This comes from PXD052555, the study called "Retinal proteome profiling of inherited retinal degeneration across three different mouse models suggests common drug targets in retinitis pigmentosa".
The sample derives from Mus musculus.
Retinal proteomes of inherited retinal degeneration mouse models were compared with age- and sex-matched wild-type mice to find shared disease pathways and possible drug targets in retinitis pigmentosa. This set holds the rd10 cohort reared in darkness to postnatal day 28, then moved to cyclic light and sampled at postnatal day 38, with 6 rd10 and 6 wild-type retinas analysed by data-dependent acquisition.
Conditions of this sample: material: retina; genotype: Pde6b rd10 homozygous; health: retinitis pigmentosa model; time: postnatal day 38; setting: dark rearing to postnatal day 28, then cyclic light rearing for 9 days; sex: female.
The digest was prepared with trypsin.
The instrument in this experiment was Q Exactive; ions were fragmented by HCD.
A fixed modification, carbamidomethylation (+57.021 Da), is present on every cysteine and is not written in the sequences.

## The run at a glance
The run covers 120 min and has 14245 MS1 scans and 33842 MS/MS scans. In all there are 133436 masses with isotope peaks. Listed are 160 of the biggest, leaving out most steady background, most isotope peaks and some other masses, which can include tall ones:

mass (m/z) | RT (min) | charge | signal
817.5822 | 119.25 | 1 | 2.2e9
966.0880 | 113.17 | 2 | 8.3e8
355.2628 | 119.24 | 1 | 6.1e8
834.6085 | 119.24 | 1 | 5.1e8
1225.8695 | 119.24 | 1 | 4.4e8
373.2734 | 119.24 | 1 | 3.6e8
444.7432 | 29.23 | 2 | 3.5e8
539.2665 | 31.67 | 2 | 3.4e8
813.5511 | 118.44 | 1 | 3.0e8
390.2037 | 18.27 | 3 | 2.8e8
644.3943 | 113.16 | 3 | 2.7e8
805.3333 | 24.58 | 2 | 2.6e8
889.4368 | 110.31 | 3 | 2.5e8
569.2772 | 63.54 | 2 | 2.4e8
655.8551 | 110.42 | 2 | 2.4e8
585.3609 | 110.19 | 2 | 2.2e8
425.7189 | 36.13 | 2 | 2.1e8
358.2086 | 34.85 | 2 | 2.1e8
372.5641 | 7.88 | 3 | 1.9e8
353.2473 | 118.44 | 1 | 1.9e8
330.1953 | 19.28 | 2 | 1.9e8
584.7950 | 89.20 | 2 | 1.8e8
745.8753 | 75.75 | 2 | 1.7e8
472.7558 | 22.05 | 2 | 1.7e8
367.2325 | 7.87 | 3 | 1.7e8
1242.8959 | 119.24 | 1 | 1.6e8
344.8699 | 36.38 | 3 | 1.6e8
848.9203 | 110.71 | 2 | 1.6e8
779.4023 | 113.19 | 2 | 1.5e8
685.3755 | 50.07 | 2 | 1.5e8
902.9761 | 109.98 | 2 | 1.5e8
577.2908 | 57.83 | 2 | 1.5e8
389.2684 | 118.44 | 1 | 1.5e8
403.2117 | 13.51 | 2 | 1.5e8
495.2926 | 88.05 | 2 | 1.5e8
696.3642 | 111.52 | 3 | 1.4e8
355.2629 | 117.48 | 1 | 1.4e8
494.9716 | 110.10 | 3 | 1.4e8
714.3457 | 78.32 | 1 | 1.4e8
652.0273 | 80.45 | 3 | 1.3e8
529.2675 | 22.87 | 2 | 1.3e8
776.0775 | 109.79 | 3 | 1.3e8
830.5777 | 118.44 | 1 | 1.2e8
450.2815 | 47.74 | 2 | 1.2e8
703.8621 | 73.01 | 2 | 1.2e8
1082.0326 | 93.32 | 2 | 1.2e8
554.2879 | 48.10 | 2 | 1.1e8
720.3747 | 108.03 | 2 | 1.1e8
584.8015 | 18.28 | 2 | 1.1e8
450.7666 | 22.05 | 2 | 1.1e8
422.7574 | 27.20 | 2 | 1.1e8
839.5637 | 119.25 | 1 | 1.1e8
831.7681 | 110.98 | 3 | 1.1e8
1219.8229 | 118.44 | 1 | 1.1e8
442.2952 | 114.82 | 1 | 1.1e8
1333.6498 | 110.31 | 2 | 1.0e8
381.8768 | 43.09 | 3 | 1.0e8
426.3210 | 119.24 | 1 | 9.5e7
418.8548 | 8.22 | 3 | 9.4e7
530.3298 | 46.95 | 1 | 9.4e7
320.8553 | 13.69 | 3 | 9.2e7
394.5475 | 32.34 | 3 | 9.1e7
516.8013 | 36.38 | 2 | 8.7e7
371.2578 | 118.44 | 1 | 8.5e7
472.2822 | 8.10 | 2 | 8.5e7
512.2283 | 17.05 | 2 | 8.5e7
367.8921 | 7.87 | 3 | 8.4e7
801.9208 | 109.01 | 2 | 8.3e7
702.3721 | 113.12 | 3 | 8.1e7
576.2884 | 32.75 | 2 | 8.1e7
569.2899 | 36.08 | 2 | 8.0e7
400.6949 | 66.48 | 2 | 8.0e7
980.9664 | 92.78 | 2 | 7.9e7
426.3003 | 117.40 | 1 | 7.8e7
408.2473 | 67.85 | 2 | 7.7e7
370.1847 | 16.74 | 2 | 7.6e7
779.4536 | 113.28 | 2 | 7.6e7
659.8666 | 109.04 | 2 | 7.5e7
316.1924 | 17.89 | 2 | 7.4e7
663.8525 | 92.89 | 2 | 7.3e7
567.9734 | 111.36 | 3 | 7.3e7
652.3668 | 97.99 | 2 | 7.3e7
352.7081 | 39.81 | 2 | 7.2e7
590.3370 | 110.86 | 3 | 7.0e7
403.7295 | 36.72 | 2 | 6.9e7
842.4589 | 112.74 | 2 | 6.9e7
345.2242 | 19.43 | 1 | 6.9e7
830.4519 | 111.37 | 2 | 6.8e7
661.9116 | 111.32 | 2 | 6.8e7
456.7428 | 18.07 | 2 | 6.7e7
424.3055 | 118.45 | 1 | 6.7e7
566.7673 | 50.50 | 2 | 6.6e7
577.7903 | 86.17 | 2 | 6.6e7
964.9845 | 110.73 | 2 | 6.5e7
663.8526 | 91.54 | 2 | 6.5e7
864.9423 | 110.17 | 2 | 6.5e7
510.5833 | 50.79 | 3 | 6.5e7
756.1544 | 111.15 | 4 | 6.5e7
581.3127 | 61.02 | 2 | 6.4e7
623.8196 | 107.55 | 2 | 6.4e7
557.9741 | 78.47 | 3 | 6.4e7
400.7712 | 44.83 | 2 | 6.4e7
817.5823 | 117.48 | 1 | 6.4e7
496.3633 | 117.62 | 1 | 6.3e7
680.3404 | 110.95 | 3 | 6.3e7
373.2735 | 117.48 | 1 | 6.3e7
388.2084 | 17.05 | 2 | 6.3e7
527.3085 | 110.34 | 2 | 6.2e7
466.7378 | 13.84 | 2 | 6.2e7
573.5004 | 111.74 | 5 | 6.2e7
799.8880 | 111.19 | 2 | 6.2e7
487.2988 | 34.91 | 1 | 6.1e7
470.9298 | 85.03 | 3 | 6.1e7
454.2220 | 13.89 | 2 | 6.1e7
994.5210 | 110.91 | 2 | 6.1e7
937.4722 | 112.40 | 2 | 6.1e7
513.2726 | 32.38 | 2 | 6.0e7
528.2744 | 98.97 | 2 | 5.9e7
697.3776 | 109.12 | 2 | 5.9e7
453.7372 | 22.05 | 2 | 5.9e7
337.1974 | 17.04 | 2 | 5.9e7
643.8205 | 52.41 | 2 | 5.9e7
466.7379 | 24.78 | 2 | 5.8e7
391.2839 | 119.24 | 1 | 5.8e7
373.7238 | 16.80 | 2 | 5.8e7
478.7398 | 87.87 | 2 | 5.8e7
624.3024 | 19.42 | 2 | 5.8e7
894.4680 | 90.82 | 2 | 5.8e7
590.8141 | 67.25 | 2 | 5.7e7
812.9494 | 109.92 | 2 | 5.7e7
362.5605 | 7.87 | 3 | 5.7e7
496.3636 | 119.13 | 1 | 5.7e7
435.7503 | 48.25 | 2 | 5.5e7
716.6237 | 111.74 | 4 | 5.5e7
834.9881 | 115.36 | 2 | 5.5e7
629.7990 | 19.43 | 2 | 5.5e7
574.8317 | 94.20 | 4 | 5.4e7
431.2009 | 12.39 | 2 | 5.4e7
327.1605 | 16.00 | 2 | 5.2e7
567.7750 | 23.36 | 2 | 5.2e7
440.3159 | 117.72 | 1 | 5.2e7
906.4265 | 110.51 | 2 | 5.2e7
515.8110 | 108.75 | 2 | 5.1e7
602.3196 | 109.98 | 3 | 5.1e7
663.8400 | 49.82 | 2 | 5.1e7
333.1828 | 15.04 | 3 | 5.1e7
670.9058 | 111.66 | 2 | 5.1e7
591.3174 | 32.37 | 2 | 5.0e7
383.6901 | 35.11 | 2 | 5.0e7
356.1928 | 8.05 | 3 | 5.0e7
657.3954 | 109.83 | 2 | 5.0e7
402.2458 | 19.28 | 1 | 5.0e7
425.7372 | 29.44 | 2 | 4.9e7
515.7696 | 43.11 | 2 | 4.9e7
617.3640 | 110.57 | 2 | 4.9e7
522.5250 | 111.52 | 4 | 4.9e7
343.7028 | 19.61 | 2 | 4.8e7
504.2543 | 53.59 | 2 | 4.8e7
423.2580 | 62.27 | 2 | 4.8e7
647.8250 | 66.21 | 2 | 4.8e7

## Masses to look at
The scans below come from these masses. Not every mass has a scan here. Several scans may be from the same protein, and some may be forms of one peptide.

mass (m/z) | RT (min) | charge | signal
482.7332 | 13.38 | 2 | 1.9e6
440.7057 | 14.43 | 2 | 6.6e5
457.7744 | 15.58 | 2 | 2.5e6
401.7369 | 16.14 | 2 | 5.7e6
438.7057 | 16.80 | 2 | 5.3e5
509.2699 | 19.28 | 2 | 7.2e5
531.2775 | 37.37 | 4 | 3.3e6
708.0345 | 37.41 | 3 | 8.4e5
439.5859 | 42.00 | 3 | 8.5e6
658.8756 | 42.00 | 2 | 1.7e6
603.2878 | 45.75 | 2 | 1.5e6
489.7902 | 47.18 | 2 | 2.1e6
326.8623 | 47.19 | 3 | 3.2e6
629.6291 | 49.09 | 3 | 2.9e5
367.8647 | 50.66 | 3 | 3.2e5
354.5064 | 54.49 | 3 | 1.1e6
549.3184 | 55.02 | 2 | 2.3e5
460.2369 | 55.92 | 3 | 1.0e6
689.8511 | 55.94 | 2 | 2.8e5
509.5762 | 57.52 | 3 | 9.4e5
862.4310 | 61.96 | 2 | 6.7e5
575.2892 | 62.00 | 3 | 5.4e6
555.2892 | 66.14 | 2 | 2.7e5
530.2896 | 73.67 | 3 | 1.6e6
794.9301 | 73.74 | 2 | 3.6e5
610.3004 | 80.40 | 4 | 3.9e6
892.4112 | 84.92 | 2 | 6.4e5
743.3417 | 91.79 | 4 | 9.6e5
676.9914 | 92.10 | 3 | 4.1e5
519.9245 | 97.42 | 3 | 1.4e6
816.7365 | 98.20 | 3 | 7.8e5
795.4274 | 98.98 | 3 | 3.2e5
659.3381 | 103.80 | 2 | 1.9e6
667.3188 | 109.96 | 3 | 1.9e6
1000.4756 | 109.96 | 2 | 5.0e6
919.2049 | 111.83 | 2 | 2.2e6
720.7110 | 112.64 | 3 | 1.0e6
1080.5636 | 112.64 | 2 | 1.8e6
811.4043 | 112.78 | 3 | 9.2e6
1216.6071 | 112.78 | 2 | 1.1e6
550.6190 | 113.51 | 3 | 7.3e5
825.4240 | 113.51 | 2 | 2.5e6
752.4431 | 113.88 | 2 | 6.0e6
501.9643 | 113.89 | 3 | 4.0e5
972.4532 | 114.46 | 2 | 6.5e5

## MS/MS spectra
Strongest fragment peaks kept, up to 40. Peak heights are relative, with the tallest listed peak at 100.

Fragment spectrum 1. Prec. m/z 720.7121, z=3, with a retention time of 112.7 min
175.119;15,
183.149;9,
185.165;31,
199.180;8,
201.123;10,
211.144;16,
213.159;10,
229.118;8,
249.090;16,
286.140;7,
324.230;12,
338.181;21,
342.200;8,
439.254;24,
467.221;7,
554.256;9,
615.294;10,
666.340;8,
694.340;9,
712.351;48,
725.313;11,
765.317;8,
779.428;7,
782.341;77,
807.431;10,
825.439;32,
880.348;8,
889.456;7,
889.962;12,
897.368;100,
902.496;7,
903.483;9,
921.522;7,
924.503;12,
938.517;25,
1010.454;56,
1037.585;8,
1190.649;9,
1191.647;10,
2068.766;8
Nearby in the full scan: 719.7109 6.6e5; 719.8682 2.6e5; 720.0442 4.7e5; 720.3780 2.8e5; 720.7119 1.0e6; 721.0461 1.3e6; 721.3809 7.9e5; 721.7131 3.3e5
Peak annotations: 175.119 y1 +R; 338.181 y2 +Y; 467.221 y3 +E; 554.256 y4 +S; 725.313 y6 +GN; 782.341 y7 +G; 897.368 y8 +D; 1010.454 y9 +I; 213.159 b2 +LV; 924.503 b9; 1037.585 b10 +I; 765.317 y7-NH3; 880.348 y8-NH3; 185.165 a2; 183.149 internal-PL-CO; 201.123 internal-LD-CO; 211.144 internal-PL; 229.118 internal-LD; 286.140 internal-GDI; 324.230 internal-PLL; 342.200 internal-LLD; 439.254 internal-PLLD
Possible sequences: {"LVPLLDTGDIIIDGGNSEYR": "very high, 99%"}
From: 6-phosphogluconate dehydrogenase, decarboxylating (Pgd, Q9DCD0)

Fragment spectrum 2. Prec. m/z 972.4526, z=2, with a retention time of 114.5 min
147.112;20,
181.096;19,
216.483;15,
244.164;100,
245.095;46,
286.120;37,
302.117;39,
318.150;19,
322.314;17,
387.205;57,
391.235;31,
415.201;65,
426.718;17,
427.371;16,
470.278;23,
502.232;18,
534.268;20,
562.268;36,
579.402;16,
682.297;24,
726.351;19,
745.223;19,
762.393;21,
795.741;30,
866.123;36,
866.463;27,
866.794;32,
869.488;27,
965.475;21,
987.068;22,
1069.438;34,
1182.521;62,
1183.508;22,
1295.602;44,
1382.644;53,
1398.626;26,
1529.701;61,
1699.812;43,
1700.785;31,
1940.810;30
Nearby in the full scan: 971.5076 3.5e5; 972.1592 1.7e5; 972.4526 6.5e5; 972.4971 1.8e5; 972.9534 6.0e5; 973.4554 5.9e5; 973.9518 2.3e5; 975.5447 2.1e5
Peak annotations: 147.112 y1 +K; 244.164 y2 +P; 391.235 y3 +F; 682.297 y5 +CM; 1069.438 y8 +EEE; 1182.521 y9 +L; 1295.602 y10 +I; 1382.644 y11 +S; 1529.701 y12 +F; 1699.812 y14 +GI; 245.095 b2 +PM(+15.99); 302.117 b3 +G; 415.201 b4 +I; 562.268 b5 +F; 762.393 b7 +SI; 181.096 b2-CH4SO; 387.205 a4; 318.150 internal-M(+15.99)GI
Possible sequences: {"PM(+15.99)GIFSILEEECMFPK": "moderate, 70%", "P(+15.99)MGIFSILEEECMFPK": "very low, 30%"}
Too few site-determining ions to place the modification firmly.
From: Myosin-4 (Myh4, Q5SX39) (or a close relative)

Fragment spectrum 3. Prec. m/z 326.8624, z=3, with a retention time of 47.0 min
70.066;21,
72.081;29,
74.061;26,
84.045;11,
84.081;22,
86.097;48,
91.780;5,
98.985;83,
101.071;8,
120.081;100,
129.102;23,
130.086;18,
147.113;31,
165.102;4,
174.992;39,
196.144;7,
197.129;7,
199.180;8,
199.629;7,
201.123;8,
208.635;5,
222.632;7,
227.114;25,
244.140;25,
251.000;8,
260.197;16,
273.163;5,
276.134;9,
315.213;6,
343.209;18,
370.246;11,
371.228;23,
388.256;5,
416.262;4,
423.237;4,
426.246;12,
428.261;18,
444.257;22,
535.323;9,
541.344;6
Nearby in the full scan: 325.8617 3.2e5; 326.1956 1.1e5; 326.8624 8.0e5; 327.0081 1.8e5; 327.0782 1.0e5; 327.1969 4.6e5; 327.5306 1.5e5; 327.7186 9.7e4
Peak annotations: 147.113 y1 +K; 74.061 y1^2; 260.197 y2 +L; 388.256 y3 +Q; 535.323 y4 +F; 244.140 b2 +SR; 343.209 b3 +V; 444.257 b4 +T; 222.632 b4^2; 129.102 y1-H2O; 130.086 y1-NH3; 370.246 y3-H2O; 371.228 y3-NH3; 227.114 b2-NH3; 426.246 b4-H2O; 315.213 a3; 416.262 a4; 201.123 internal-VT; 276.134 internal-FQ; 72.081 imm V; 84.045 imm Q-NH3; 84.081 imm K-NH3; 86.097 imm L/I; 101.071 imm Q; 120.081 imm F
Possible sequences: {"SRVTFQLK": "very high, 99%"}
From: Myosin-4 (Myh4, Q5SX39) (or a close relative)

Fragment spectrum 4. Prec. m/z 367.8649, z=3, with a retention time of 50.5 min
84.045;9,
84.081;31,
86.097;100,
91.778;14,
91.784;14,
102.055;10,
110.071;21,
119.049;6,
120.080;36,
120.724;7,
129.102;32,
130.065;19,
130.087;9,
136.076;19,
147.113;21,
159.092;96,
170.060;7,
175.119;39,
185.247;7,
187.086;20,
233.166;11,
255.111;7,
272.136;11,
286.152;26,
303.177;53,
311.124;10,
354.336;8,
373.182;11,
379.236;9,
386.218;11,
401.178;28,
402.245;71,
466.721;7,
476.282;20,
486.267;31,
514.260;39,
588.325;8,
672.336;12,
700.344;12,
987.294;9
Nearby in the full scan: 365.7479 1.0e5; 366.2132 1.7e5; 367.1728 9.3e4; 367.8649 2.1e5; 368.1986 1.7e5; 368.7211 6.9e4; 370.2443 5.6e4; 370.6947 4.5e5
Peak annotations: 175.119 y1 +R; 303.177 y2 +Q; 402.245 y3 +V; 588.325 y4 +W; 272.136 b2 +DR; 401.178 b3 +E; 514.260 b4 +L; 700.344 b5 +W; 286.152 y2-NH3; 255.111 b2-NH3; 373.182 a3; 486.267 a4; 84.045 imm E-H2O; 86.097 imm L/I; 102.055 imm E; 159.092 imm W
Possible sequences: {"DRELWVQR": "very high, 99%"}
From: Ubiquitin-fold modifier-conjugating enzyme 1 (Ufc1, Q9CR09)

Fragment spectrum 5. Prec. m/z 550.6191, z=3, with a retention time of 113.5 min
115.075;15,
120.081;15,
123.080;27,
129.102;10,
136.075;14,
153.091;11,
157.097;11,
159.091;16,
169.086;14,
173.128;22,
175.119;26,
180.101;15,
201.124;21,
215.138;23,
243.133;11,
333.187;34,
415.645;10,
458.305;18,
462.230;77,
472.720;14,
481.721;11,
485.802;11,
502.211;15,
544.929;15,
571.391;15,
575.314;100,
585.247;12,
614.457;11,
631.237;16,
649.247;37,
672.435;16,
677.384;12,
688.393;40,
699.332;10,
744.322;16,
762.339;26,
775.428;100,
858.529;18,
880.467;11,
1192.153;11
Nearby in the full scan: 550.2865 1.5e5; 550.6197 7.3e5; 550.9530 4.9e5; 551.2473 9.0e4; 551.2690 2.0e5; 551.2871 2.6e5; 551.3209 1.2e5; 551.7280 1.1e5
Peak annotations: 175.119 y1 +R; 333.187 y3 +SA; 462.230 y4 +E; 575.314 y5 +L; 688.393 y6 +L; 775.428 y7 +S; 649.247 b6; 762.339 b7 +I; 585.247 b6-CH4SO; 631.237 b6-H2O; 744.322 b7-H2O; 173.128 internal-LS-CO; 201.124 internal-LS; 215.138 internal-EI-CO; 243.133 internal-EI
Possible sequences: {"LM(+15.99)DGSEILSLLESAR": "very high, 99%"}
From: Band 4.1-like protein 3 (Epb41l3, Q9WV92)

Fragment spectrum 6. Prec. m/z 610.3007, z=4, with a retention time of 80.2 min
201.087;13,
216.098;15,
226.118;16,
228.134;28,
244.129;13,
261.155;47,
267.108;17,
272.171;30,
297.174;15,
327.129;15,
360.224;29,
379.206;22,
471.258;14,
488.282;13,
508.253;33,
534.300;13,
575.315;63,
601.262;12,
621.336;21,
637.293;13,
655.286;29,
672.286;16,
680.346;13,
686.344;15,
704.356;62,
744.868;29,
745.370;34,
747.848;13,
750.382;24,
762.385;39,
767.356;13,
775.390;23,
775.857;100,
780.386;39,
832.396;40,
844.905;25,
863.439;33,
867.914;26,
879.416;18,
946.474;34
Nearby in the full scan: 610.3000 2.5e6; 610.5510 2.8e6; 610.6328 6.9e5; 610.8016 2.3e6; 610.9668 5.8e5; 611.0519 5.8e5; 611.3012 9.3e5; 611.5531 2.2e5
Peak annotations: 261.155 y2 +NK; 360.224 y3 +V; 488.282 y4 +Q; 575.315 y5 +S; 704.356 y6 +E; 775.390 y7 +A; 680.346 y12^2; 744.868 y13^2 +E; 780.386 y14^2 +A; 844.905 y15^2 +E; 379.206 b3 +IQH; 508.253 b4 +E; 621.336 b5 +L; 750.382 b6 +E; 879.416 b7 +E; 775.857 b13^2; 832.396 b14^2 +I; 867.914 b15^2 +A; 244.129 y2-NH3; 471.258 y4-NH3; 686.344 y6-H2O; 201.087 internal-EA; 216.098 internal-SQ; 228.134 internal-QV; 267.108 internal-HE; 745.370 y13^2 M+1
Possible sequences: {"IQHELEEAEERADIAESQVNK": "low, 50%", "LQHELEEAEERADIAESQVNK": "low, 50%"}
These differ only by I and L, which have the same mass.
From: Myosin-4 (Myh4, Q5SX39) (or a close relative)

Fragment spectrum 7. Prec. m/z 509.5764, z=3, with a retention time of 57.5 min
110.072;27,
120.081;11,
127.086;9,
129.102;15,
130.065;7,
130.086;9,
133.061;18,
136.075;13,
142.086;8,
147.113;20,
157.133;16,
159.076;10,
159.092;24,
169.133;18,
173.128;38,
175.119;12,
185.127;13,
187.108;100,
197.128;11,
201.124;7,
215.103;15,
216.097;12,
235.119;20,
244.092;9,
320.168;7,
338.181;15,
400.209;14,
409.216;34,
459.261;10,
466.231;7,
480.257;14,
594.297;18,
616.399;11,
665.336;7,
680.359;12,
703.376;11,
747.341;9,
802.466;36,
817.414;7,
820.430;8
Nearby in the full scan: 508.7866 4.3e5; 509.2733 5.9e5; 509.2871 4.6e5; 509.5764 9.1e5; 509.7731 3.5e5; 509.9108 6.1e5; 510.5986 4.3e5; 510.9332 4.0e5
Peak annotations: 175.119 y1 +R; 338.181 y2 +Y; 409.216 y3 +A; 480.257 y4 +A; 594.297 y5 +N; 244.092 b2 +DQ; 747.341 b7; 320.168 y2-H2O; 466.231 y8-NH3^2; 216.097 a2; 110.072 imm H; 136.075 imm Y; 159.092 imm W
Possible sequences: {"DQPHTPAWNAAYR": "very high, 99%"}
From: Cadherin-2 (Cdh2, P15116)

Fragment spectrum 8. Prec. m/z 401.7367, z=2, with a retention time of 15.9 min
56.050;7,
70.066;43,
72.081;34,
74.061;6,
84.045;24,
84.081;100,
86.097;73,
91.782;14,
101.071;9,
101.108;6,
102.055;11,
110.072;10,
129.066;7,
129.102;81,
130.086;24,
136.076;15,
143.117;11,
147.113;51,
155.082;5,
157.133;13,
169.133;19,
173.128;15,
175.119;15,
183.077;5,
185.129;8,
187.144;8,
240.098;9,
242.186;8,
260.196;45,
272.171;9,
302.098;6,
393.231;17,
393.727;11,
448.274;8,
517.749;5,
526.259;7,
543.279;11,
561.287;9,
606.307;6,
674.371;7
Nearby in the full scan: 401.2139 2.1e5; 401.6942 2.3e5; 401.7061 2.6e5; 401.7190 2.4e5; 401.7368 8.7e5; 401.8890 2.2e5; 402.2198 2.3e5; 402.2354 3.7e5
Peak annotations: 147.113 y1 +K; 260.196 y2 +L; 561.287 y5 +EGD; 674.371 y6 +L; 242.186 b2 +KL; 543.279 b5 +EGD; 129.102 y1-H2O; 130.086 y1-NH3; 101.108 a1; 302.098 internal-EGD; 84.045 imm E-H2O; 84.081 imm K-NH3; 86.097 imm L/I; 102.055 imm E
Possible sequences: {"KLEGDLK": "very low, 35%", "KLEGDIK": "very low, 35%"}
These differ only by I and L, which have the same mass.
From: Myosin-4 (Myh4, Q5SX39) (or a close relative), if the peptide is right

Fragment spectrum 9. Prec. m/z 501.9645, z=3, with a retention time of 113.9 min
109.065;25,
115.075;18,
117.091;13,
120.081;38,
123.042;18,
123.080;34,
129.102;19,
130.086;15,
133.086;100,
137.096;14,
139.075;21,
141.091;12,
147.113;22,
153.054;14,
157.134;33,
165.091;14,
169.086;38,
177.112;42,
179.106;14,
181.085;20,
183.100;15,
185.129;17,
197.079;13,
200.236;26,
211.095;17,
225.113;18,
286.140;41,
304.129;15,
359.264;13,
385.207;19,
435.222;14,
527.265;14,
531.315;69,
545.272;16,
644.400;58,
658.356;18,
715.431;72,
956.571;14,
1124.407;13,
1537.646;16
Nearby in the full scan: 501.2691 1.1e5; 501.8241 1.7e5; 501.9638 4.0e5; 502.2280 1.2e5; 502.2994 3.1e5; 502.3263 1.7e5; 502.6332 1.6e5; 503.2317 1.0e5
Peak annotations: 147.113 y1 +K; 359.264 y3 +LV; 531.315 y5 +GD; 644.400 y6 +I; 715.431 y7 +A; 956.571 y10 +GAI; 435.222 b4; 129.102 y1-H2O; 130.086 y1-NH3; 658.356 b7-H2O; 286.140 internal-IGD; 385.207 internal-GDLV; 120.081 imm F
Possible sequences: {"LSSFIGAIAIGDLVK": "very high, 99%"}
From: T-complex protein 1 subunit beta (Cct2, P80314)

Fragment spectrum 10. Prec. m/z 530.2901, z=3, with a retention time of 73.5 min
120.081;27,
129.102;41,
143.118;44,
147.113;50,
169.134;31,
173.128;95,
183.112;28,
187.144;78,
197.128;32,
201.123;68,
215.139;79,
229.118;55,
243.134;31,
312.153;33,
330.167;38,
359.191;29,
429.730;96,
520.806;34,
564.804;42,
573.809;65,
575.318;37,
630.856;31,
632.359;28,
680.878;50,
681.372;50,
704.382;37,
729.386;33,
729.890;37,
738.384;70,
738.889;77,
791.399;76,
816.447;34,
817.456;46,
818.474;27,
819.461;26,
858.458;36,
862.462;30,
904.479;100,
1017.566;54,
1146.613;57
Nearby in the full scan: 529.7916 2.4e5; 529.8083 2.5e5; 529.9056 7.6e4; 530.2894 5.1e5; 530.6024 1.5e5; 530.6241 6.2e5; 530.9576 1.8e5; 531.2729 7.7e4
Peak annotations: 147.113 y1 +K; 575.318 y5; 791.399 y7 +TD; 904.479 y8 +I; 1017.566 y9 +I; 1146.613 y10 +E; 573.809 y10^2; 680.878 y12^2 +TI; 738.384 y13^2 +D; 229.118 b2 +ID; 330.167 b3 +T; 129.102 y1-H2O; 564.804 y10-H2O^2; 729.386 y13-H2O^2; 312.153 b3-H2O; 201.123 a2; 187.144 internal-TI-CO; 197.128 internal-TI-H2O; 215.139 internal-TI; 243.134 internal-IE; 729.890 y13-H2O^2 M+1; 738.889 y13^2 M+1
Possible sequences: {"IDTIEIITDRQSGK": "very high, 99%"}
From: Heterogeneous nuclear ribonucleoproteins A2/B1 (Hnrnpa2b1, O88569)

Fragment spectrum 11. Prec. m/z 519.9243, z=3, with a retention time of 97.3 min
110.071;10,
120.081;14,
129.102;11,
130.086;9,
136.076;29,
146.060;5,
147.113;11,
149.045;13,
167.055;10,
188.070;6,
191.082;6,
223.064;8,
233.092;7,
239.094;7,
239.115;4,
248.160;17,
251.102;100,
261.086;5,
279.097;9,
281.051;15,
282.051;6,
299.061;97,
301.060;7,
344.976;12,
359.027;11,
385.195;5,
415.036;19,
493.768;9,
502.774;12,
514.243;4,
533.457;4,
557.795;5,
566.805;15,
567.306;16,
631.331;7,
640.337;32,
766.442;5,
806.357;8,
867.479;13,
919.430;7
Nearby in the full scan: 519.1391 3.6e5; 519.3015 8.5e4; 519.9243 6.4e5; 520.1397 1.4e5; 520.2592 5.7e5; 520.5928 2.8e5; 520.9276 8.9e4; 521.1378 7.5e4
Peak annotations: 147.113 y1 +K; 248.160 y2 +T; 867.479 y7; 502.774 y8^2 +H; 566.805 y10^2 +GA; 640.337 y11^2 +F; 279.097 b2 +DY; 129.102 y1-H2O; 130.086 y1-NH3; 493.768 y8-H2O^2; 557.795 y10-H2O^2; 631.331 y11-H2O^2; 261.086 b2-H2O; 251.102 a2; 514.243 parent-NH3^3; 239.115 internal-HT; 110.071 imm H; 120.081 imm F; 136.076 imm Y; 567.306 y10^2 M+1
Possible sequences: {"DYFGAHTYELLTK": "very high, 99%"}
From: 6-phosphogluconate dehydrogenase, decarboxylating (Pgd, Q9DCD0)

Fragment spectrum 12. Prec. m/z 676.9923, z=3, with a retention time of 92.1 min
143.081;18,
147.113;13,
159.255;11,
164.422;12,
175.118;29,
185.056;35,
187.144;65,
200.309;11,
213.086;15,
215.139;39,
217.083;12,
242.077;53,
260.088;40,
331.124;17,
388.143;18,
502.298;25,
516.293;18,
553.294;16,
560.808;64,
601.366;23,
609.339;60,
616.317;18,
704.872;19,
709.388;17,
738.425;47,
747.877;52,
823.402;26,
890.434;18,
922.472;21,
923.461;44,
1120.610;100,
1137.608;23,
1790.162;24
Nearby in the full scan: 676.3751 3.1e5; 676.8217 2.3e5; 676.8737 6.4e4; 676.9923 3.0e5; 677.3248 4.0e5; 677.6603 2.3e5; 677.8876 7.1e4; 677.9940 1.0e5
Peak annotations: 175.118 y1 +R; 502.298 y4 +VLD; 601.366 y5 +V; 738.425 y6 +H; 1120.610 y10; 560.808 y10^2; 747.877 y14^2; 260.088 b3 +DSG; 331.124 b4 +A; 388.143 b5 +G; 185.056 b2-H2O; 242.077 b3-H2O; 213.086 internal-PD; 217.083 internal-SE
Possible sequences: {"DSGAGFSASEPDAVHVVLDR": "high, 90%"}
From: Glutamine amidotransferase-like class 1 domain-containing protein 1 (Gatd1, Q8BFQ8)

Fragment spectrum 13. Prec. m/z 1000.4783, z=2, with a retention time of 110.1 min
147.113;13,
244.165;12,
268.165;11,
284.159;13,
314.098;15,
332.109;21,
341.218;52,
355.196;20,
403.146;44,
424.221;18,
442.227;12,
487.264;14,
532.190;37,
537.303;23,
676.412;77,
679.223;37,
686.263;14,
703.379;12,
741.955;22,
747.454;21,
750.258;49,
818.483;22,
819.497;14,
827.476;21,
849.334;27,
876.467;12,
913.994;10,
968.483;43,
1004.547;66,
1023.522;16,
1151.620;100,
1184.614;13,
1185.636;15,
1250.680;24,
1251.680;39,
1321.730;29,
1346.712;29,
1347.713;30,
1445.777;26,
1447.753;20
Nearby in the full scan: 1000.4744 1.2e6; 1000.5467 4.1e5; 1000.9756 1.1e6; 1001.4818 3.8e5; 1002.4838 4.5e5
Peak annotations: 147.113 y1 +K; 676.412 y5; 747.454 y6 +A; 818.483 y7 +A; 1004.547 y9 +GE; 1151.620 y10 +F; 1250.680 y11 +V; 1321.730 y12 +A; 332.109 b3 +(+42.01)-SSD; 403.146 b4 +A; 532.190 b5 +E; 679.223 b6 +M(+15.99); 750.258 b7 +A; 849.334 b8 +V; 314.098 b3-H2O; 686.263 b7-CH4SO
Possible sequences: {"(+42.01)-SSDAEM(+15.99)AVFGEAAPYLRK": "very high, 99%"}
From: Myosin-4 (Myh4, Q5SX39) (or a close relative)

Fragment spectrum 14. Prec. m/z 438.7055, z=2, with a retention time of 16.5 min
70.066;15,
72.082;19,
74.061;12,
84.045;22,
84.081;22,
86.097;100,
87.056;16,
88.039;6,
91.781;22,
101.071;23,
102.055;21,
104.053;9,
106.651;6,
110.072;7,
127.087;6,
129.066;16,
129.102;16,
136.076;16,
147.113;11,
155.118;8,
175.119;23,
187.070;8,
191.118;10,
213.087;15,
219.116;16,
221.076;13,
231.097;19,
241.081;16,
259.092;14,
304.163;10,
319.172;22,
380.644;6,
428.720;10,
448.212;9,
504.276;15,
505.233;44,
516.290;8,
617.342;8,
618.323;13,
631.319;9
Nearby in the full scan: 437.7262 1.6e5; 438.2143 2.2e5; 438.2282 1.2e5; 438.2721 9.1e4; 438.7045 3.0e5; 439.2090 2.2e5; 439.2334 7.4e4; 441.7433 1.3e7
Peak annotations: 175.119 y1 +R; 319.172 y3 +GS; 448.212 y4 +E; 505.233 y5 +G; 618.323 y6 +L; 259.092 b2 +EE; 241.081 b2-H2O; 102.055 a1; 231.097 a2; 187.070 internal-GE; 84.045 imm E-H2O; 86.097 imm L/I
Possible sequences: {"EELGEGSR": "very high, 99%"}
From: Trimeric intracellular cation channel type A (Tmem38a, Q3TMP8)

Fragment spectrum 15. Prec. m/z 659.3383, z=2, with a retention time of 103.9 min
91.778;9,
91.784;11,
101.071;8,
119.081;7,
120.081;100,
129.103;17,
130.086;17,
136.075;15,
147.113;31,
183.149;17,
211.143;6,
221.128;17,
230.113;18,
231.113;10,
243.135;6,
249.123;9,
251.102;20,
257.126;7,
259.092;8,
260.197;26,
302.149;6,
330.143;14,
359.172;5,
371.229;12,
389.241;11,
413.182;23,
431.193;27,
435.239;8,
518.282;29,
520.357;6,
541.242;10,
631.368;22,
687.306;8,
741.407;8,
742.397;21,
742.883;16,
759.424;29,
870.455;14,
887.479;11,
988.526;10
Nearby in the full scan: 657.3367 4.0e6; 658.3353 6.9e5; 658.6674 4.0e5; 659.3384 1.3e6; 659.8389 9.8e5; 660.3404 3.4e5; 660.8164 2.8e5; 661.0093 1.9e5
Peak annotations: 147.113 y1 +K; 260.197 y2 +L; 389.241 y3 +E; 518.282 y4 +E; 631.368 y5 +I; 759.424 y6 +Q; 887.479 y7 +Q; 988.526 y8 +T; 330.143 b3 +(-17.03)-QAF; 431.193 b4 +T; 687.306 b6 +QQ; 129.103 y1-H2O; 130.086 y1-NH3; 371.229 y3-H2O; 741.407 y6-H2O; 742.397 y6-NH3; 870.455 y7-NH3; 435.239 y7-H2O^2; 413.182 b4-H2O; 541.242 b5-H2O; 302.149 a3; 221.128 internal-FT-CO; 230.113 internal-TQ; 231.113 internal-FT-H2O; 243.135 internal-IE; 249.123 internal-FT; 257.126 internal-QQ; 259.092 internal-EE; 101.071 imm Q; 120.081 imm F
Possible sequences: {"(-17.03)-QAFTQQIEELK": "very high, 99%"}
From: Myosin-4 (Myh4, Q5SX39) (or a close relative)

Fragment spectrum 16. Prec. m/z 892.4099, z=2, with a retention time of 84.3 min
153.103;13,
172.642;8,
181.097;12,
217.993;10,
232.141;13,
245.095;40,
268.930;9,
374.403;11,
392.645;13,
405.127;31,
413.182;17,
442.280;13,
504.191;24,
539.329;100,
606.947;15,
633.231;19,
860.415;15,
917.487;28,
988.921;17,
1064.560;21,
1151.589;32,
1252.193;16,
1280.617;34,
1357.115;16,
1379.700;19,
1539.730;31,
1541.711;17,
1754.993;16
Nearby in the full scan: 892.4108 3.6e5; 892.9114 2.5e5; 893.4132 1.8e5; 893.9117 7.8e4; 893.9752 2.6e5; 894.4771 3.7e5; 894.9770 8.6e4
Peak annotations: 232.141 y2 +GR; 442.280 y4 +PL; 539.329 y5 +P; 917.487 y8 +SQY; 1064.560 y9 +F; 1151.589 y10 +S; 1280.617 y11 +E; 1379.700 y12 +V; 1539.730 y13 +C; 245.095 b2 +PM(+15.99); 405.127 b3 +C; 504.191 b4 +V; 633.231 b5 +E; 181.097 b2-CH4SO; 860.415 parent-CH4SO^2
Possible sequences: {"PM(+15.99)CVESFSQYPPLGR": "moderate, 75%", "P(+15.99)MCVESFSQYPPLGR": "very low, 25%"}
Too few site-determining ions to place the modification firmly.
From: Elongation factor 1-alpha 2 (Eef1a2, P62631)

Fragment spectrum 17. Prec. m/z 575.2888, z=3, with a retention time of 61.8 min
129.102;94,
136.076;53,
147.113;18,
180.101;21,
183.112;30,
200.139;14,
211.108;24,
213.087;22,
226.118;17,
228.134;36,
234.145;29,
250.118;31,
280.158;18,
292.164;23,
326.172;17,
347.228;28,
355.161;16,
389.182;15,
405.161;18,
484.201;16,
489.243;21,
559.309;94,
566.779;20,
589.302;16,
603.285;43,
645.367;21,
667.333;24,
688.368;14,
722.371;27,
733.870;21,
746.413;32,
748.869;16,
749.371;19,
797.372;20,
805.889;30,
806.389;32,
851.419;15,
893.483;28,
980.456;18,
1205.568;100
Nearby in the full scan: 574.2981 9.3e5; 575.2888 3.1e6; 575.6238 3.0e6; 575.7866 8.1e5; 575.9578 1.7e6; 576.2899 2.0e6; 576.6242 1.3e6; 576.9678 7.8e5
Peak annotations: 147.113 y1 +K; 234.145 y2 +S; 347.228 y3 +L; 559.309 y5 +PD; 280.158 y5^2; 722.371 y6 +Y; 851.419 y7 +E; 980.456 y8 +E; 1205.568 y10 +PQ; 603.285 y10^2; 667.333 y11^2 +K; 748.869 y12^2 +Y; 805.889 y13^2 +N; 228.134 b2 +LN; 129.102 y1-H2O; 797.372 y13-NH3^2; 211.108 b2-NH3; 200.139 a2; 213.087 internal-PD; 226.118 internal-PQ; 292.164 internal-YK; 326.172 internal-PDL; 355.161 internal-PQE; 484.201 internal-PQEE; 136.076 imm Y; 749.371 y12^2 M+1; 806.389 y13^2 M+1
Possible sequences: {"LNYKPQEEYPDLSK": "very high, 99%"}
From: Creatine kinase M-type (Ckm, P07310)

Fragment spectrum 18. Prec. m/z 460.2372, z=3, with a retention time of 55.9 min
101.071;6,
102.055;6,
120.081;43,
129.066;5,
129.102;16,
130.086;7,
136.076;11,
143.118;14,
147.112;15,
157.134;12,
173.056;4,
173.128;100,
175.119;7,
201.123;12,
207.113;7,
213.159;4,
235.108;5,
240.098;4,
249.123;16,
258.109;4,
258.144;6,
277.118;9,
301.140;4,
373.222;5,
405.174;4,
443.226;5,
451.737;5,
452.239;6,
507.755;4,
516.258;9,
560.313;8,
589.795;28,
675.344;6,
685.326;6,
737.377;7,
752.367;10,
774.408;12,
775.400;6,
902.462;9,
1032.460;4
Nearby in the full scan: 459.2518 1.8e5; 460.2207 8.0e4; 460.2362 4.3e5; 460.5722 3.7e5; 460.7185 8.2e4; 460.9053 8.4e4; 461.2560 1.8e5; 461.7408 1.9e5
Peak annotations: 147.112 y1 +K; 560.313 y4 +REQ; 675.344 y5 +D; 774.408 y6 +V; 902.462 y7 +Q; 451.737 y7^2; 516.258 y8^2 +E; 589.795 y9^2 +F; 201.123 b2 +SL; 129.102 y1-H2O; 130.086 y1-NH3; 258.144 y2-NH3; 443.226 y7-NH3^2; 173.128 a2; 240.098 internal-EQ-H2O; 249.123 internal-FE-CO; 258.109 internal-EQ; 277.118 internal-FE; 405.174 internal-FEQ; 101.071 imm Q; 102.055 imm E; 120.081 imm F
Possible sequences: {"SLFEQVDREQK": "very high, 99%"}
From: Dehydrogenase/reductase SDR family member 1 (Dhrs1, Q99L04)

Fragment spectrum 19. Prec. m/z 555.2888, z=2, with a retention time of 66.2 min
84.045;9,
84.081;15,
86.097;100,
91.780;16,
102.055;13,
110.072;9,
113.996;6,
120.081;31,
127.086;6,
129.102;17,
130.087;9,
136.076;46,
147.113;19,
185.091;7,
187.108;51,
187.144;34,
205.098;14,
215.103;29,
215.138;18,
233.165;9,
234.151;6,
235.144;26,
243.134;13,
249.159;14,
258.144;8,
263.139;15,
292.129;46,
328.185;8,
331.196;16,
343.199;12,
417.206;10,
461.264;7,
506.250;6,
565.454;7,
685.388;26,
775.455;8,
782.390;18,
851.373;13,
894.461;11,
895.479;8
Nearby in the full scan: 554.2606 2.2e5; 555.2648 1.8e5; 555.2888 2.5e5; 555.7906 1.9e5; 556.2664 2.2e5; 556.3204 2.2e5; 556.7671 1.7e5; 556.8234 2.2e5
Peak annotations: 147.113 y1 +K; 506.250 y4 +TEE; 782.390 y6 +YL; 895.479 y7 +I; 215.103 b2 +DV; 328.185 b3 +I; 129.102 y1-H2O; 130.087 y1-NH3; 258.144 y2-H2O; 187.108 a2; 187.144 internal-LT-CO; 215.138 internal-LT; 84.045 imm E-H2O; 84.081 imm K-NH3; 86.097 imm L/I; 102.055 imm E; 136.076 imm Y
Possible sequences: {"DVIYLTEEK": "very high, 98%"}
From: Ubiquitin-protein ligase E3A (Ube3a, O08759)

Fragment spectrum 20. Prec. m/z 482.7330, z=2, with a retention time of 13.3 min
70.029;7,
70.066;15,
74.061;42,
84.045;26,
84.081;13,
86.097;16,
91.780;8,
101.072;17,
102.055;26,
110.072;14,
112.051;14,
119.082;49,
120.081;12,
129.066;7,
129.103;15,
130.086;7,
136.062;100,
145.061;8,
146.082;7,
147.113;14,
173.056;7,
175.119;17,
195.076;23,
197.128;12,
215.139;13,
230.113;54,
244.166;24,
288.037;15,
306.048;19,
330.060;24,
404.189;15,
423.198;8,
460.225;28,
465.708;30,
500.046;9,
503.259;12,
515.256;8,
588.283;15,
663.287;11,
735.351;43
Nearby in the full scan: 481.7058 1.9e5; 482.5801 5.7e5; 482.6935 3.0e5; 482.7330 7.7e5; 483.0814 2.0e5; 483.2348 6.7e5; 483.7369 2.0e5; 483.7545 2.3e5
Peak annotations: 175.119 y1 +R; 460.225 y4 +GNN; 588.283 y5 +Q; 735.351 y6 +F; 230.113 b2 +TQ; 74.061 a1; 404.189 internal-QFQ; 84.045 imm Q-NH3; 101.072 imm Q; 120.081 imm F
Possible sequences: {"TQFQGNNR": "very high, 99%"}
From: Odorant-binding protein 1a (Obp1a, Q9D3H2)

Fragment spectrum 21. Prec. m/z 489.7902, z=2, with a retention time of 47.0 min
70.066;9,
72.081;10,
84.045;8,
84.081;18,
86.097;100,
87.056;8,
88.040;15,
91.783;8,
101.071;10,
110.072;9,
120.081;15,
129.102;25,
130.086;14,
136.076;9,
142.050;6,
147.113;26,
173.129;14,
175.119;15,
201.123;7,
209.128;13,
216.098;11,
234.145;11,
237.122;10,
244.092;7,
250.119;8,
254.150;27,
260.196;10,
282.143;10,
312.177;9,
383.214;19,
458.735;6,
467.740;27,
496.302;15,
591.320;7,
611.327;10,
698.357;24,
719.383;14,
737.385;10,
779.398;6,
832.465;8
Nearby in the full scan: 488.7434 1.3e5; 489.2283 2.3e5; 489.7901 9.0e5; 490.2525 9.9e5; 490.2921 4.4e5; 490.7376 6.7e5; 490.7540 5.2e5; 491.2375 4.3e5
Peak annotations: 147.113 y1 +K; 260.196 y2 +L; 591.320 b5; 719.383 b6 +Q; 832.465 b7 +L; 129.102 y1-H2O; 130.086 y1-NH3; 72.081 imm V; 84.045 imm Q-NH3; 84.081 imm K-NH3; 86.097 imm L/I; 101.071 imm Q; 120.081 imm F
Possible sequences: {"SRVTFQLK": "high, 90%"}
From: Myosin-4 (Myh4, Q5SX39) (or a close relative)

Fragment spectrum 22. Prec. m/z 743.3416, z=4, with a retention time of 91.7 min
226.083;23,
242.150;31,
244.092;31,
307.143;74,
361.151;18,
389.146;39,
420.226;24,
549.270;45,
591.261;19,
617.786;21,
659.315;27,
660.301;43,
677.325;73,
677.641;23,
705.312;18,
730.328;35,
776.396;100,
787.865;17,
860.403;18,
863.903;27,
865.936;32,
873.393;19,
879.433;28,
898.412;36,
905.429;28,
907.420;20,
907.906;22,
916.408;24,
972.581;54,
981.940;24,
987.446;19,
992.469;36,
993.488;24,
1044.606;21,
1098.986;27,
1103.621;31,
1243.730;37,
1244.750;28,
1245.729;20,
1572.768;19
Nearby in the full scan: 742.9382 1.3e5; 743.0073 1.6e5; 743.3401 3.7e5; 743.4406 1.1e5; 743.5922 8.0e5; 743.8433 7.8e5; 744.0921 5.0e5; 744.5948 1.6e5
Peak annotations: 307.143 y2 +CK; 420.226 y3 +L; 549.270 y4 +E; 677.325 y5 +Q; 776.396 y6 +V; 905.429 y7 +E; 992.469 y8 +S; 244.092 b2 +EN; 660.301 b17^3; 659.315 y5-H2O; 226.083 b2-H2O; 389.146 b3-H2O; 730.328 b12-H2O^2; 863.903 b15-H2O^2; 907.420 b16-H2O^2; 907.906 b16-NH3^2
Possible sequences: {"ENYLSEHCPPLHIPGSM(+15.99)SEVQELCK": "high, 90%"}
From: Troponin I, fast skeletal muscle (Tnni2, P13412)

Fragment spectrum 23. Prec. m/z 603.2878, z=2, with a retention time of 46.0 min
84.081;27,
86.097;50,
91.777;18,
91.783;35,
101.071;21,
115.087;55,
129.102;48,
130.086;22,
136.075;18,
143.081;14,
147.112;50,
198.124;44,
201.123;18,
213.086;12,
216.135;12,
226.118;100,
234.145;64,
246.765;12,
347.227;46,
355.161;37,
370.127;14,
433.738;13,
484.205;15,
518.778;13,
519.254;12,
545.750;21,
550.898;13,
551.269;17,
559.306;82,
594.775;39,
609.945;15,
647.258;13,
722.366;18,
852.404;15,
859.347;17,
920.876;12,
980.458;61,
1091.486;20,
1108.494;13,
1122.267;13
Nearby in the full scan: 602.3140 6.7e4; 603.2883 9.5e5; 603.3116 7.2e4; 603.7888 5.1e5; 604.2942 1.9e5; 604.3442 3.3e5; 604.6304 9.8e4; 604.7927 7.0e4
Against scan 17, the neutral mass is about 518.28 Da lighter. The peaks in common include that scan's y1, y2, y3, y5, y6 and y8.
Peak annotations: 147.112 y1 +K; 234.145 y2 +S; 347.227 y3 +L; 559.306 y5 +PD; 722.366 y6 +Y; 980.458 y8 +EE; 1108.494 y9 +Q; 226.118 b2 +PQ; 355.161 b3 +E; 484.205 b4 +E; 647.258 b5 +Y; 859.347 b7 +PD; 129.102 y1-H2O; 130.086 y1-NH3; 216.135 y2-H2O; 1091.486 y9-NH3; 545.750 y9-H2O^2; 198.124 a2; 594.775 parent-NH3^2; 201.123 internal-LS; 213.086 internal-PD; 84.081 imm K-NH3; 86.097 imm L/I; 101.071 imm Q; 136.075 imm Y
Possible sequences: {"PQEEYPDLSK": "very high, 99%"}
From: Creatine kinase M-type (Ckm, P07310)

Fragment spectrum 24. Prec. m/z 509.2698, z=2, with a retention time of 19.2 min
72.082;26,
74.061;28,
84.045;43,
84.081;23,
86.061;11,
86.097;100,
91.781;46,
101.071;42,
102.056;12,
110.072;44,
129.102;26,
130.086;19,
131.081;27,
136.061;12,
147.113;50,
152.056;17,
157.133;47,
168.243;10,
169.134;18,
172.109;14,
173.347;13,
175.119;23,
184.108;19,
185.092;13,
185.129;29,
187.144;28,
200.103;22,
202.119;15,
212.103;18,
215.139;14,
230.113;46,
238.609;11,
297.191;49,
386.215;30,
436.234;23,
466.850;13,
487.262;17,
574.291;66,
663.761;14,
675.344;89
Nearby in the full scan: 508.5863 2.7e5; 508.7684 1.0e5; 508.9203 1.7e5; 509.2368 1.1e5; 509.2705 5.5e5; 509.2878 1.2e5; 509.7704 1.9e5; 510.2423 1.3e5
Peak annotations: 175.119 y1 +R; 386.215 y3 +PN; 487.262 y4 +T; 574.291 y5 +S; 675.344 y6 +T; 230.113 b3 +AGT; 436.234 y8-H2O^2; 212.103 b3-H2O; 101.071 a2; 202.119 a3; 187.144 internal-TI-CO; 215.139 internal-TI; 74.061 imm T; 86.097 imm L/I
Possible sequences: {"AGTITSTPNR": "very high, 99%"}
From: Protein phosphatase 1H (Ppm1h, Q3UYC0)

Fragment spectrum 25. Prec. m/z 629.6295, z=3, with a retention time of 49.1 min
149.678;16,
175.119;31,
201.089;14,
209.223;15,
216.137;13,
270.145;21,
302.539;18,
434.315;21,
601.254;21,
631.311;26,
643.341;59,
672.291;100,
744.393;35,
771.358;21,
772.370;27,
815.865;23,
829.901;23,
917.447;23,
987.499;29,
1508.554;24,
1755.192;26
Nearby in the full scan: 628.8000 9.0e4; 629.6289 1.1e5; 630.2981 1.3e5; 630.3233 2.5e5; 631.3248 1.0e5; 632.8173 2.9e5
Peak annotations: 175.119 y1 +R; 643.341 y5; 744.393 y6 +T; 601.254 b5; 672.291 b6 +A; 771.358 b7 +V
Possible sequences: {"REEGEAVEAGDTPEELR": "high, 90%"}
From: Tyrosine-protein phosphatase non-receptor type 23 (Ptpn23, Q6PB44)

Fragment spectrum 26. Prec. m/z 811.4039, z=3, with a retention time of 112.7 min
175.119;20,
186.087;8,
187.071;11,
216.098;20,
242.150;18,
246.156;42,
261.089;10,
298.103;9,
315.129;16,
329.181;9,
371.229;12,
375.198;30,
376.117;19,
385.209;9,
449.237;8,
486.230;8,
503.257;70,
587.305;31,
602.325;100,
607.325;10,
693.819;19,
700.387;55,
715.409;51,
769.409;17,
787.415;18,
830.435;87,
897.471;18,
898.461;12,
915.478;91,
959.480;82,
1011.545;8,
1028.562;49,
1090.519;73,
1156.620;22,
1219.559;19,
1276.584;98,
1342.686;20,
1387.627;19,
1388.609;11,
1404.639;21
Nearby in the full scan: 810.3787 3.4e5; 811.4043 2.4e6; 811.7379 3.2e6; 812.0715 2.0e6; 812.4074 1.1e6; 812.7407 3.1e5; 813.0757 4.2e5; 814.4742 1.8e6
Peak annotations: 175.119 y1 +R; 246.156 y2 +A; 375.198 y3 +E; 503.257 y4 +Q; 602.325 y5 +V; 715.409 y6 +I; 830.435 y7 +D; 959.480 y8 +E; 1090.519 y9 +M; 1219.559 y10 +E; 1276.584 y11 +G; 1404.639 y12 +Q; 371.229 b3 +KLE; 587.305 b5 +TD; 700.387 b6 +I; 787.415 b7 +S; 915.478 b8 +Q; 1028.562 b9 +I; 1156.620 b10 +Q; 607.325 b11^2 +G; 1342.686 b12 +E; 486.230 y4-NH3; 1387.627 y12-NH3; 693.819 y12-H2O^2; 769.409 b7-H2O; 385.209 b7-H2O^2; 897.471 b8-H2O; 449.237 b8-H2O^2; 186.087 internal-QG; 187.071 internal-GE; 216.098 internal-SQ; 242.150 internal-QI; 261.089 internal-EM; 315.129 internal-QGE; 329.181 internal-ISQ; 376.117 internal-MED
Possible sequences: {"KLETDISQIQGEMEDIVQEAR": "very high, 99%"}
From: Myosin-4 (Myh4, Q5SX39) (or a close relative)

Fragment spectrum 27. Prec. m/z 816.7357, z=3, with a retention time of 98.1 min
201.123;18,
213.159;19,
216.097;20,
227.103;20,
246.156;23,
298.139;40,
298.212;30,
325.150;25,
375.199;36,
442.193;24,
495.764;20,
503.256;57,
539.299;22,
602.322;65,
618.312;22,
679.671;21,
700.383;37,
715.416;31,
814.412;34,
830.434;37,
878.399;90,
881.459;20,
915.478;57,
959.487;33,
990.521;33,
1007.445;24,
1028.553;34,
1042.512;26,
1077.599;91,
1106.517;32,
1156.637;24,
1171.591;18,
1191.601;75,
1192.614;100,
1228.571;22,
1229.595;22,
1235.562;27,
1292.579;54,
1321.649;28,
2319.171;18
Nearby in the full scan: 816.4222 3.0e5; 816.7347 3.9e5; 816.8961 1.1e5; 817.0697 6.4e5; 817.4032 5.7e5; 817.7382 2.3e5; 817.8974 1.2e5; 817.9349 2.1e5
Against scan 26, the neutral mass is about 16.00 Da heavier. The peaks in common include scan 26's b10, y2, y3, y4, y5, y6, y7 and y8. Shifted by that mass: scan 26's y9 to 1106.517, y10 to 1235.562, y11 to 1292.579.
Peak annotations: 246.156 y2 +AR; 375.199 y3 +E; 503.256 y4 +Q; 602.322 y5 +V; 715.416 y6 +I; 830.434 y7 +D; 959.487 y8 +E; 1106.517 y9 +M(+15.99); 1235.562 y10 +E; 1292.579 y11 +G; 700.383 b6; 915.478 b8 +SQ; 1028.553 b9 +I; 1156.637 b10 +Q; 1042.512 y9-CH4SO
Possible sequences: {"KLETDISQIQGEM(+15.99)EDIVQEAR": "very high, 99%"}
From: Myosin-4 (Myh4, Q5SX39) (or a close relative)

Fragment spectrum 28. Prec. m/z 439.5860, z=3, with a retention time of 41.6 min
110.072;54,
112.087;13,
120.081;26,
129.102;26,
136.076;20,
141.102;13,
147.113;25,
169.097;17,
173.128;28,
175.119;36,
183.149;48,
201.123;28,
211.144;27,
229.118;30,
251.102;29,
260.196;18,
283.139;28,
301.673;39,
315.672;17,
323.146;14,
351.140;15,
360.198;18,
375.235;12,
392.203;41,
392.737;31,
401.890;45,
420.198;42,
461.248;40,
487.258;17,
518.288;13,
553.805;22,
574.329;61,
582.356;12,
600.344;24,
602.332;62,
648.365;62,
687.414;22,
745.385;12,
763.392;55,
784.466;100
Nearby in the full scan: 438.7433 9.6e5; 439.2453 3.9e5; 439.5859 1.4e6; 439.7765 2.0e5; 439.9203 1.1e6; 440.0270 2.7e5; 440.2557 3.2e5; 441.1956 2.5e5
Peak annotations: 175.119 y1 +R; 360.198 y3 +GQ; 461.248 y4 +T; 574.329 y5 +L; 687.414 y6 +L; 784.466 y7 +P; 392.737 y7^2; 518.288 y9^2 +NH; 553.805 y10^2 +A; 602.332 y11^2 +P; 401.890 y11^3; 211.144 b2 +LP; 315.672 b6^2; 183.149 a2; 141.102 internal-PA-CO; 169.097 internal-PA; 283.139 internal-PAN; 323.146 internal-ANH; 420.198 internal-PANH; 110.072 imm H; 112.087 imm R-NH3
Possible sequences: {"LPANHPLLTGQR": "very high, 99%"}
From: V-type proton ATPase catalytic subunit A (Atp6v1a, P50516)

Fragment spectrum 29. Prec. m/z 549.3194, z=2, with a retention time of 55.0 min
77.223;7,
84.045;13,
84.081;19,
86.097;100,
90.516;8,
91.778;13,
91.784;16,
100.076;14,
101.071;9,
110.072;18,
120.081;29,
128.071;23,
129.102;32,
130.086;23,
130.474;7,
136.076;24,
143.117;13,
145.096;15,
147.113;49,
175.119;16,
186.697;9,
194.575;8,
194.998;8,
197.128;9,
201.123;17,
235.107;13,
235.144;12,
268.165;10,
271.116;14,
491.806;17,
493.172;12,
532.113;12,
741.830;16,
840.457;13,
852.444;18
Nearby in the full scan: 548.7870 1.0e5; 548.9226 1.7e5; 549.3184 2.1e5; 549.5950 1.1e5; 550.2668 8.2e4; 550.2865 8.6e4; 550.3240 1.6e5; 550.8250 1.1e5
Peak annotations: none
Possible sequences: no reliable match

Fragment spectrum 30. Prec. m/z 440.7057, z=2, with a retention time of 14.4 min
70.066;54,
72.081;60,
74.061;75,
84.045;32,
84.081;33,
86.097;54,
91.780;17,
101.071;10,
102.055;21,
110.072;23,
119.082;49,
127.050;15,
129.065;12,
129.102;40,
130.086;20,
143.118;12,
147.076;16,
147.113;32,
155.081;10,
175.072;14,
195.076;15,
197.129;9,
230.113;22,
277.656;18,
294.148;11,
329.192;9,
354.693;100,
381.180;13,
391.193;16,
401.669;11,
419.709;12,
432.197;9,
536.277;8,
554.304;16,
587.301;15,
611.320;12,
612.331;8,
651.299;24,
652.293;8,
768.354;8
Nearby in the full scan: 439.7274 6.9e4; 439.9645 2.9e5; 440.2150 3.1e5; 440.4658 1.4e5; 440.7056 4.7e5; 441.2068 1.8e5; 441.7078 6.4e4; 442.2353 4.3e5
Peak annotations: 147.113 y1 +K; 294.148 y2 +M(+15.99); 536.277 y4 +EL; 651.299 y5 +D; 230.113 b2 +TQ; 129.102 y1-H2O; 130.086 y1-NH3; 587.301 y5-CH4SO; 381.180 y6-H2O^2; 74.061 a1; 432.197 parent-NH3^2; 84.045 imm E-H2O; 84.081 imm K-NH3; 86.097 imm L/I; 101.071 imm Q; 102.055 imm E
Possible sequences: {"TQDELM(+15.99)K": "high, 95%"}
From: Band 4.1-like protein 3 (Epb41l3, Q9WV92)

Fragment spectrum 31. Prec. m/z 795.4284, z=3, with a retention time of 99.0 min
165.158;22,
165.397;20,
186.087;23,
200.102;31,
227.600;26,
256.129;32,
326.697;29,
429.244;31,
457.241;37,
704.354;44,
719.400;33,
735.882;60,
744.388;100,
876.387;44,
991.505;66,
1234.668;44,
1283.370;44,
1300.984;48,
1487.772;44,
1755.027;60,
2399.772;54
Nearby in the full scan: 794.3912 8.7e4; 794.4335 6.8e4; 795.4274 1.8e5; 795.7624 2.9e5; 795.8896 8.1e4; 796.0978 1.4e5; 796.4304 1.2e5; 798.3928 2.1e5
Peak annotations: 704.354 y6; 991.505 y9 +TSV; 1487.772 y14; 744.388 y14^2; 200.102 b2 +AQ; 457.241 b5 +ASV; 429.244 y4-H2O; 735.882 y14-NH3^2; 256.129 internal-PGT
Possible sequences: {"AQASVVVLEPGTIQTSVQEVNSK": "low, 60%"}
From: Basigin (Bsg, P18572), if the peptide is right

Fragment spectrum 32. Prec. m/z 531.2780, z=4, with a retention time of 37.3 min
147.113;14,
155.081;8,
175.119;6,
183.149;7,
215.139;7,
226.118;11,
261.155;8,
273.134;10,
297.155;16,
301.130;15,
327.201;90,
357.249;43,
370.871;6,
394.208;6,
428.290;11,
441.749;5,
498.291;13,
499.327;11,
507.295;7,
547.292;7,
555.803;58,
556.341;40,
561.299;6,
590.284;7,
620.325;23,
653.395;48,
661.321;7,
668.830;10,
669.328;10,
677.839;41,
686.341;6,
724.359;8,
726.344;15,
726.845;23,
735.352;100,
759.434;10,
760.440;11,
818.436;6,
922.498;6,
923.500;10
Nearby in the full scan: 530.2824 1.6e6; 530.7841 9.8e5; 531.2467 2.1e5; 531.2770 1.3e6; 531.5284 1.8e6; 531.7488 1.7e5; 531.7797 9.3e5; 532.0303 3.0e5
Peak annotations: 147.113 y1 +K; 357.249 y3 +PL; 428.290 y4 +A; 499.327 y5 +A; 556.341 y6 +G; 261.155 b6^3; 441.749 b7^2 +T; 498.291 b8^2 +L; 555.803 b9^2 +D; 370.871 b9^3; 620.325 b10^2 +E; 677.839 b11^2 +D; 735.352 b12^2 +D; 547.292 b9-NH3^2; 668.830 b11-H2O^2; 669.328 b11-NH3^2; 726.344 b12-H2O^2; 726.845 b12-NH3^2; 155.081 internal-PG; 215.139 internal-TL; 226.118 internal-PGA; 297.155 internal-PGAA; 394.208 internal-PGAAP; 507.295 internal-PGAAPL
Possible sequences: {"RRKPDQTLDEDDPGAAPLK": "very high, 98%"}
From: Basigin (Bsg, P18572)

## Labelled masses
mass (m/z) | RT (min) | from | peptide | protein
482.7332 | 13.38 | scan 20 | TQFQGNNR | Obp1a
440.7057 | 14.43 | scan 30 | TQDELM(+15.99)K | Epb41l3
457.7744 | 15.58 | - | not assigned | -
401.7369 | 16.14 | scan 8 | KLEGDLK (only a guess) | Myh4 (or a close relative), if the peptide is right
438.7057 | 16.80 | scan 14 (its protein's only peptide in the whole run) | EELGEGSR | Tmem38a (rests on one peptide)
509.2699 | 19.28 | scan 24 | AGTITSTPNR | Ppm1h
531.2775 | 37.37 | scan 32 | RRKPDQTLDEDDPGAAPLK | Bsg
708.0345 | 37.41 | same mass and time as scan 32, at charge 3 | RRKPDQTLDEDDPGAAPLK | Bsg
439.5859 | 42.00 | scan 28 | LPANHPLLTGQR | Atp6v1a
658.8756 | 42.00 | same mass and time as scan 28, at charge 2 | LPANHPLLTGQR | Atp6v1a
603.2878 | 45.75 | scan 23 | PQEEYPDLSK | Ckm
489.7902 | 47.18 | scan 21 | SRVTFQLK | Myh4 (or a close relative)
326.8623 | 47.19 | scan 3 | SRVTFQLK | Myh4 (or a close relative)
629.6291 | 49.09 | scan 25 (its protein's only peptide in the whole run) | REEGEAVEAGDTPEELR | Ptpn23 (rests on one peptide)
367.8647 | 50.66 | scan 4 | DRELWVQR | Ufc1
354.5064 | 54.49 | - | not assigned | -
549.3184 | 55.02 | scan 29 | not assigned | -
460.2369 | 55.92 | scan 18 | SLFEQVDREQK | Dhrs1
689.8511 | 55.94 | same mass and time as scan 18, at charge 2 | SLFEQVDREQK | Dhrs1
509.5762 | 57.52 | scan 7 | DQPHTPAWNAAYR | Cdh2
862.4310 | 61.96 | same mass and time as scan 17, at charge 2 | LNYKPQEEYPDLSK | Ckm
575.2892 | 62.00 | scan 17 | LNYKPQEEYPDLSK | Ckm
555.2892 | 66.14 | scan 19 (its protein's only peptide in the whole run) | DVIYLTEEK | Ube3a (rests on one peptide)
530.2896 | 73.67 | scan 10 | IDTIEIITDRQSGK | Hnrnpa2b1
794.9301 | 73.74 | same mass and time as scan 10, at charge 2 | IDTIEIITDRQSGK | Hnrnpa2b1
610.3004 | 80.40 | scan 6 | IQHELEEAEERADIAESQVNK (I or L uncertain) | Myh4 (or a close relative)
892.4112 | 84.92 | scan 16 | PM(+15.99)CVESFSQYPPLGR (site uncertain) | Eef1a2
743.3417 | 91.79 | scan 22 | ENYLSEHCPPLHIPGSM(+15.99)SEVQELCK | Tnni2
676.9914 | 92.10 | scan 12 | DSGAGFSASEPDAVHVVLDR | Gatd1
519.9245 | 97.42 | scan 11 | DYFGAHTYELLTK | Pgd
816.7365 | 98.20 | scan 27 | KLETDISQIQGEM(+15.99)EDIVQEAR | Myh4 (or a close relative)
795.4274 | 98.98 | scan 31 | AQASVVVLEPGTIQTSVQEVNSK (uncertain) | Bsg, if the peptide is right
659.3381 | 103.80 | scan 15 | (-17.03)-QAFTQQIEELK | Myh4 (or a close relative)
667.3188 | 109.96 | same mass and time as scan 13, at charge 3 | (+42.01)-SSDAEM(+15.99)AVFGEAAPYLRK | Myh4 (or a close relative)
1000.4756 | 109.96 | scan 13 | (+42.01)-SSDAEM(+15.99)AVFGEAAPYLRK | Myh4 (or a close relative)
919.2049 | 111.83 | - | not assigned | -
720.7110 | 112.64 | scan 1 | LVPLLDTGDIIIDGGNSEYR | Pgd
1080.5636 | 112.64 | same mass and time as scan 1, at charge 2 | LVPLLDTGDIIIDGGNSEYR | Pgd
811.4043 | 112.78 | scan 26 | KLETDISQIQGEMEDIVQEAR | Myh4 (or a close relative)
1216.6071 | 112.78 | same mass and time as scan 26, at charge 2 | KLETDISQIQGEMEDIVQEAR | Myh4 (or a close relative)
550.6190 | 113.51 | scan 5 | LM(+15.99)DGSEILSLLESAR | Epb41l3
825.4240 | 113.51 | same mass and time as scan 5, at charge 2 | LM(+15.99)DGSEILSLLESAR | Epb41l3
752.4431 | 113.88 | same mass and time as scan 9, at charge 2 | LSSFIGAIAIGDLVK | Cct2
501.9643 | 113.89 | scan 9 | LSSFIGAIAIGDLVK | Cct2
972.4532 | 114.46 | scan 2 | PM(+15.99)GIFSILEEECMFPK (site uncertain) | Myh4 (or a close relative)

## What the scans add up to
- Scans 1 and 11: 2 peptides of 6-phosphogluconate dehydrogenase, decarboxylating (Pgd, Q9DCD0). These scans cover residues 88-107 and 448-460 of its 483 residues.
- Scans 2, 3, 6, 13, 15, 21, 26 and 27: 6 peptides of Myosin-4 (Myh4, Q5SX39). These scans cover residues 2-19, 274-281, 530-545, 1310-1320, 1733-1753 and 1903-1923 of its 1939 residues. Each could also come from a close relative. Scan 8 may belong here too.
- Scans 5 and 30: 2 peptides of Band 4.1-like protein 3 (Epb41l3, Q9WV92). These scans cover residues 563-569 and 631-645 of its 929 residues.
- Scans 17 and 23: 2 peptides of Creatine kinase M-type (Ckm, P07310). These scans cover residues 12-25 of its 381 residues.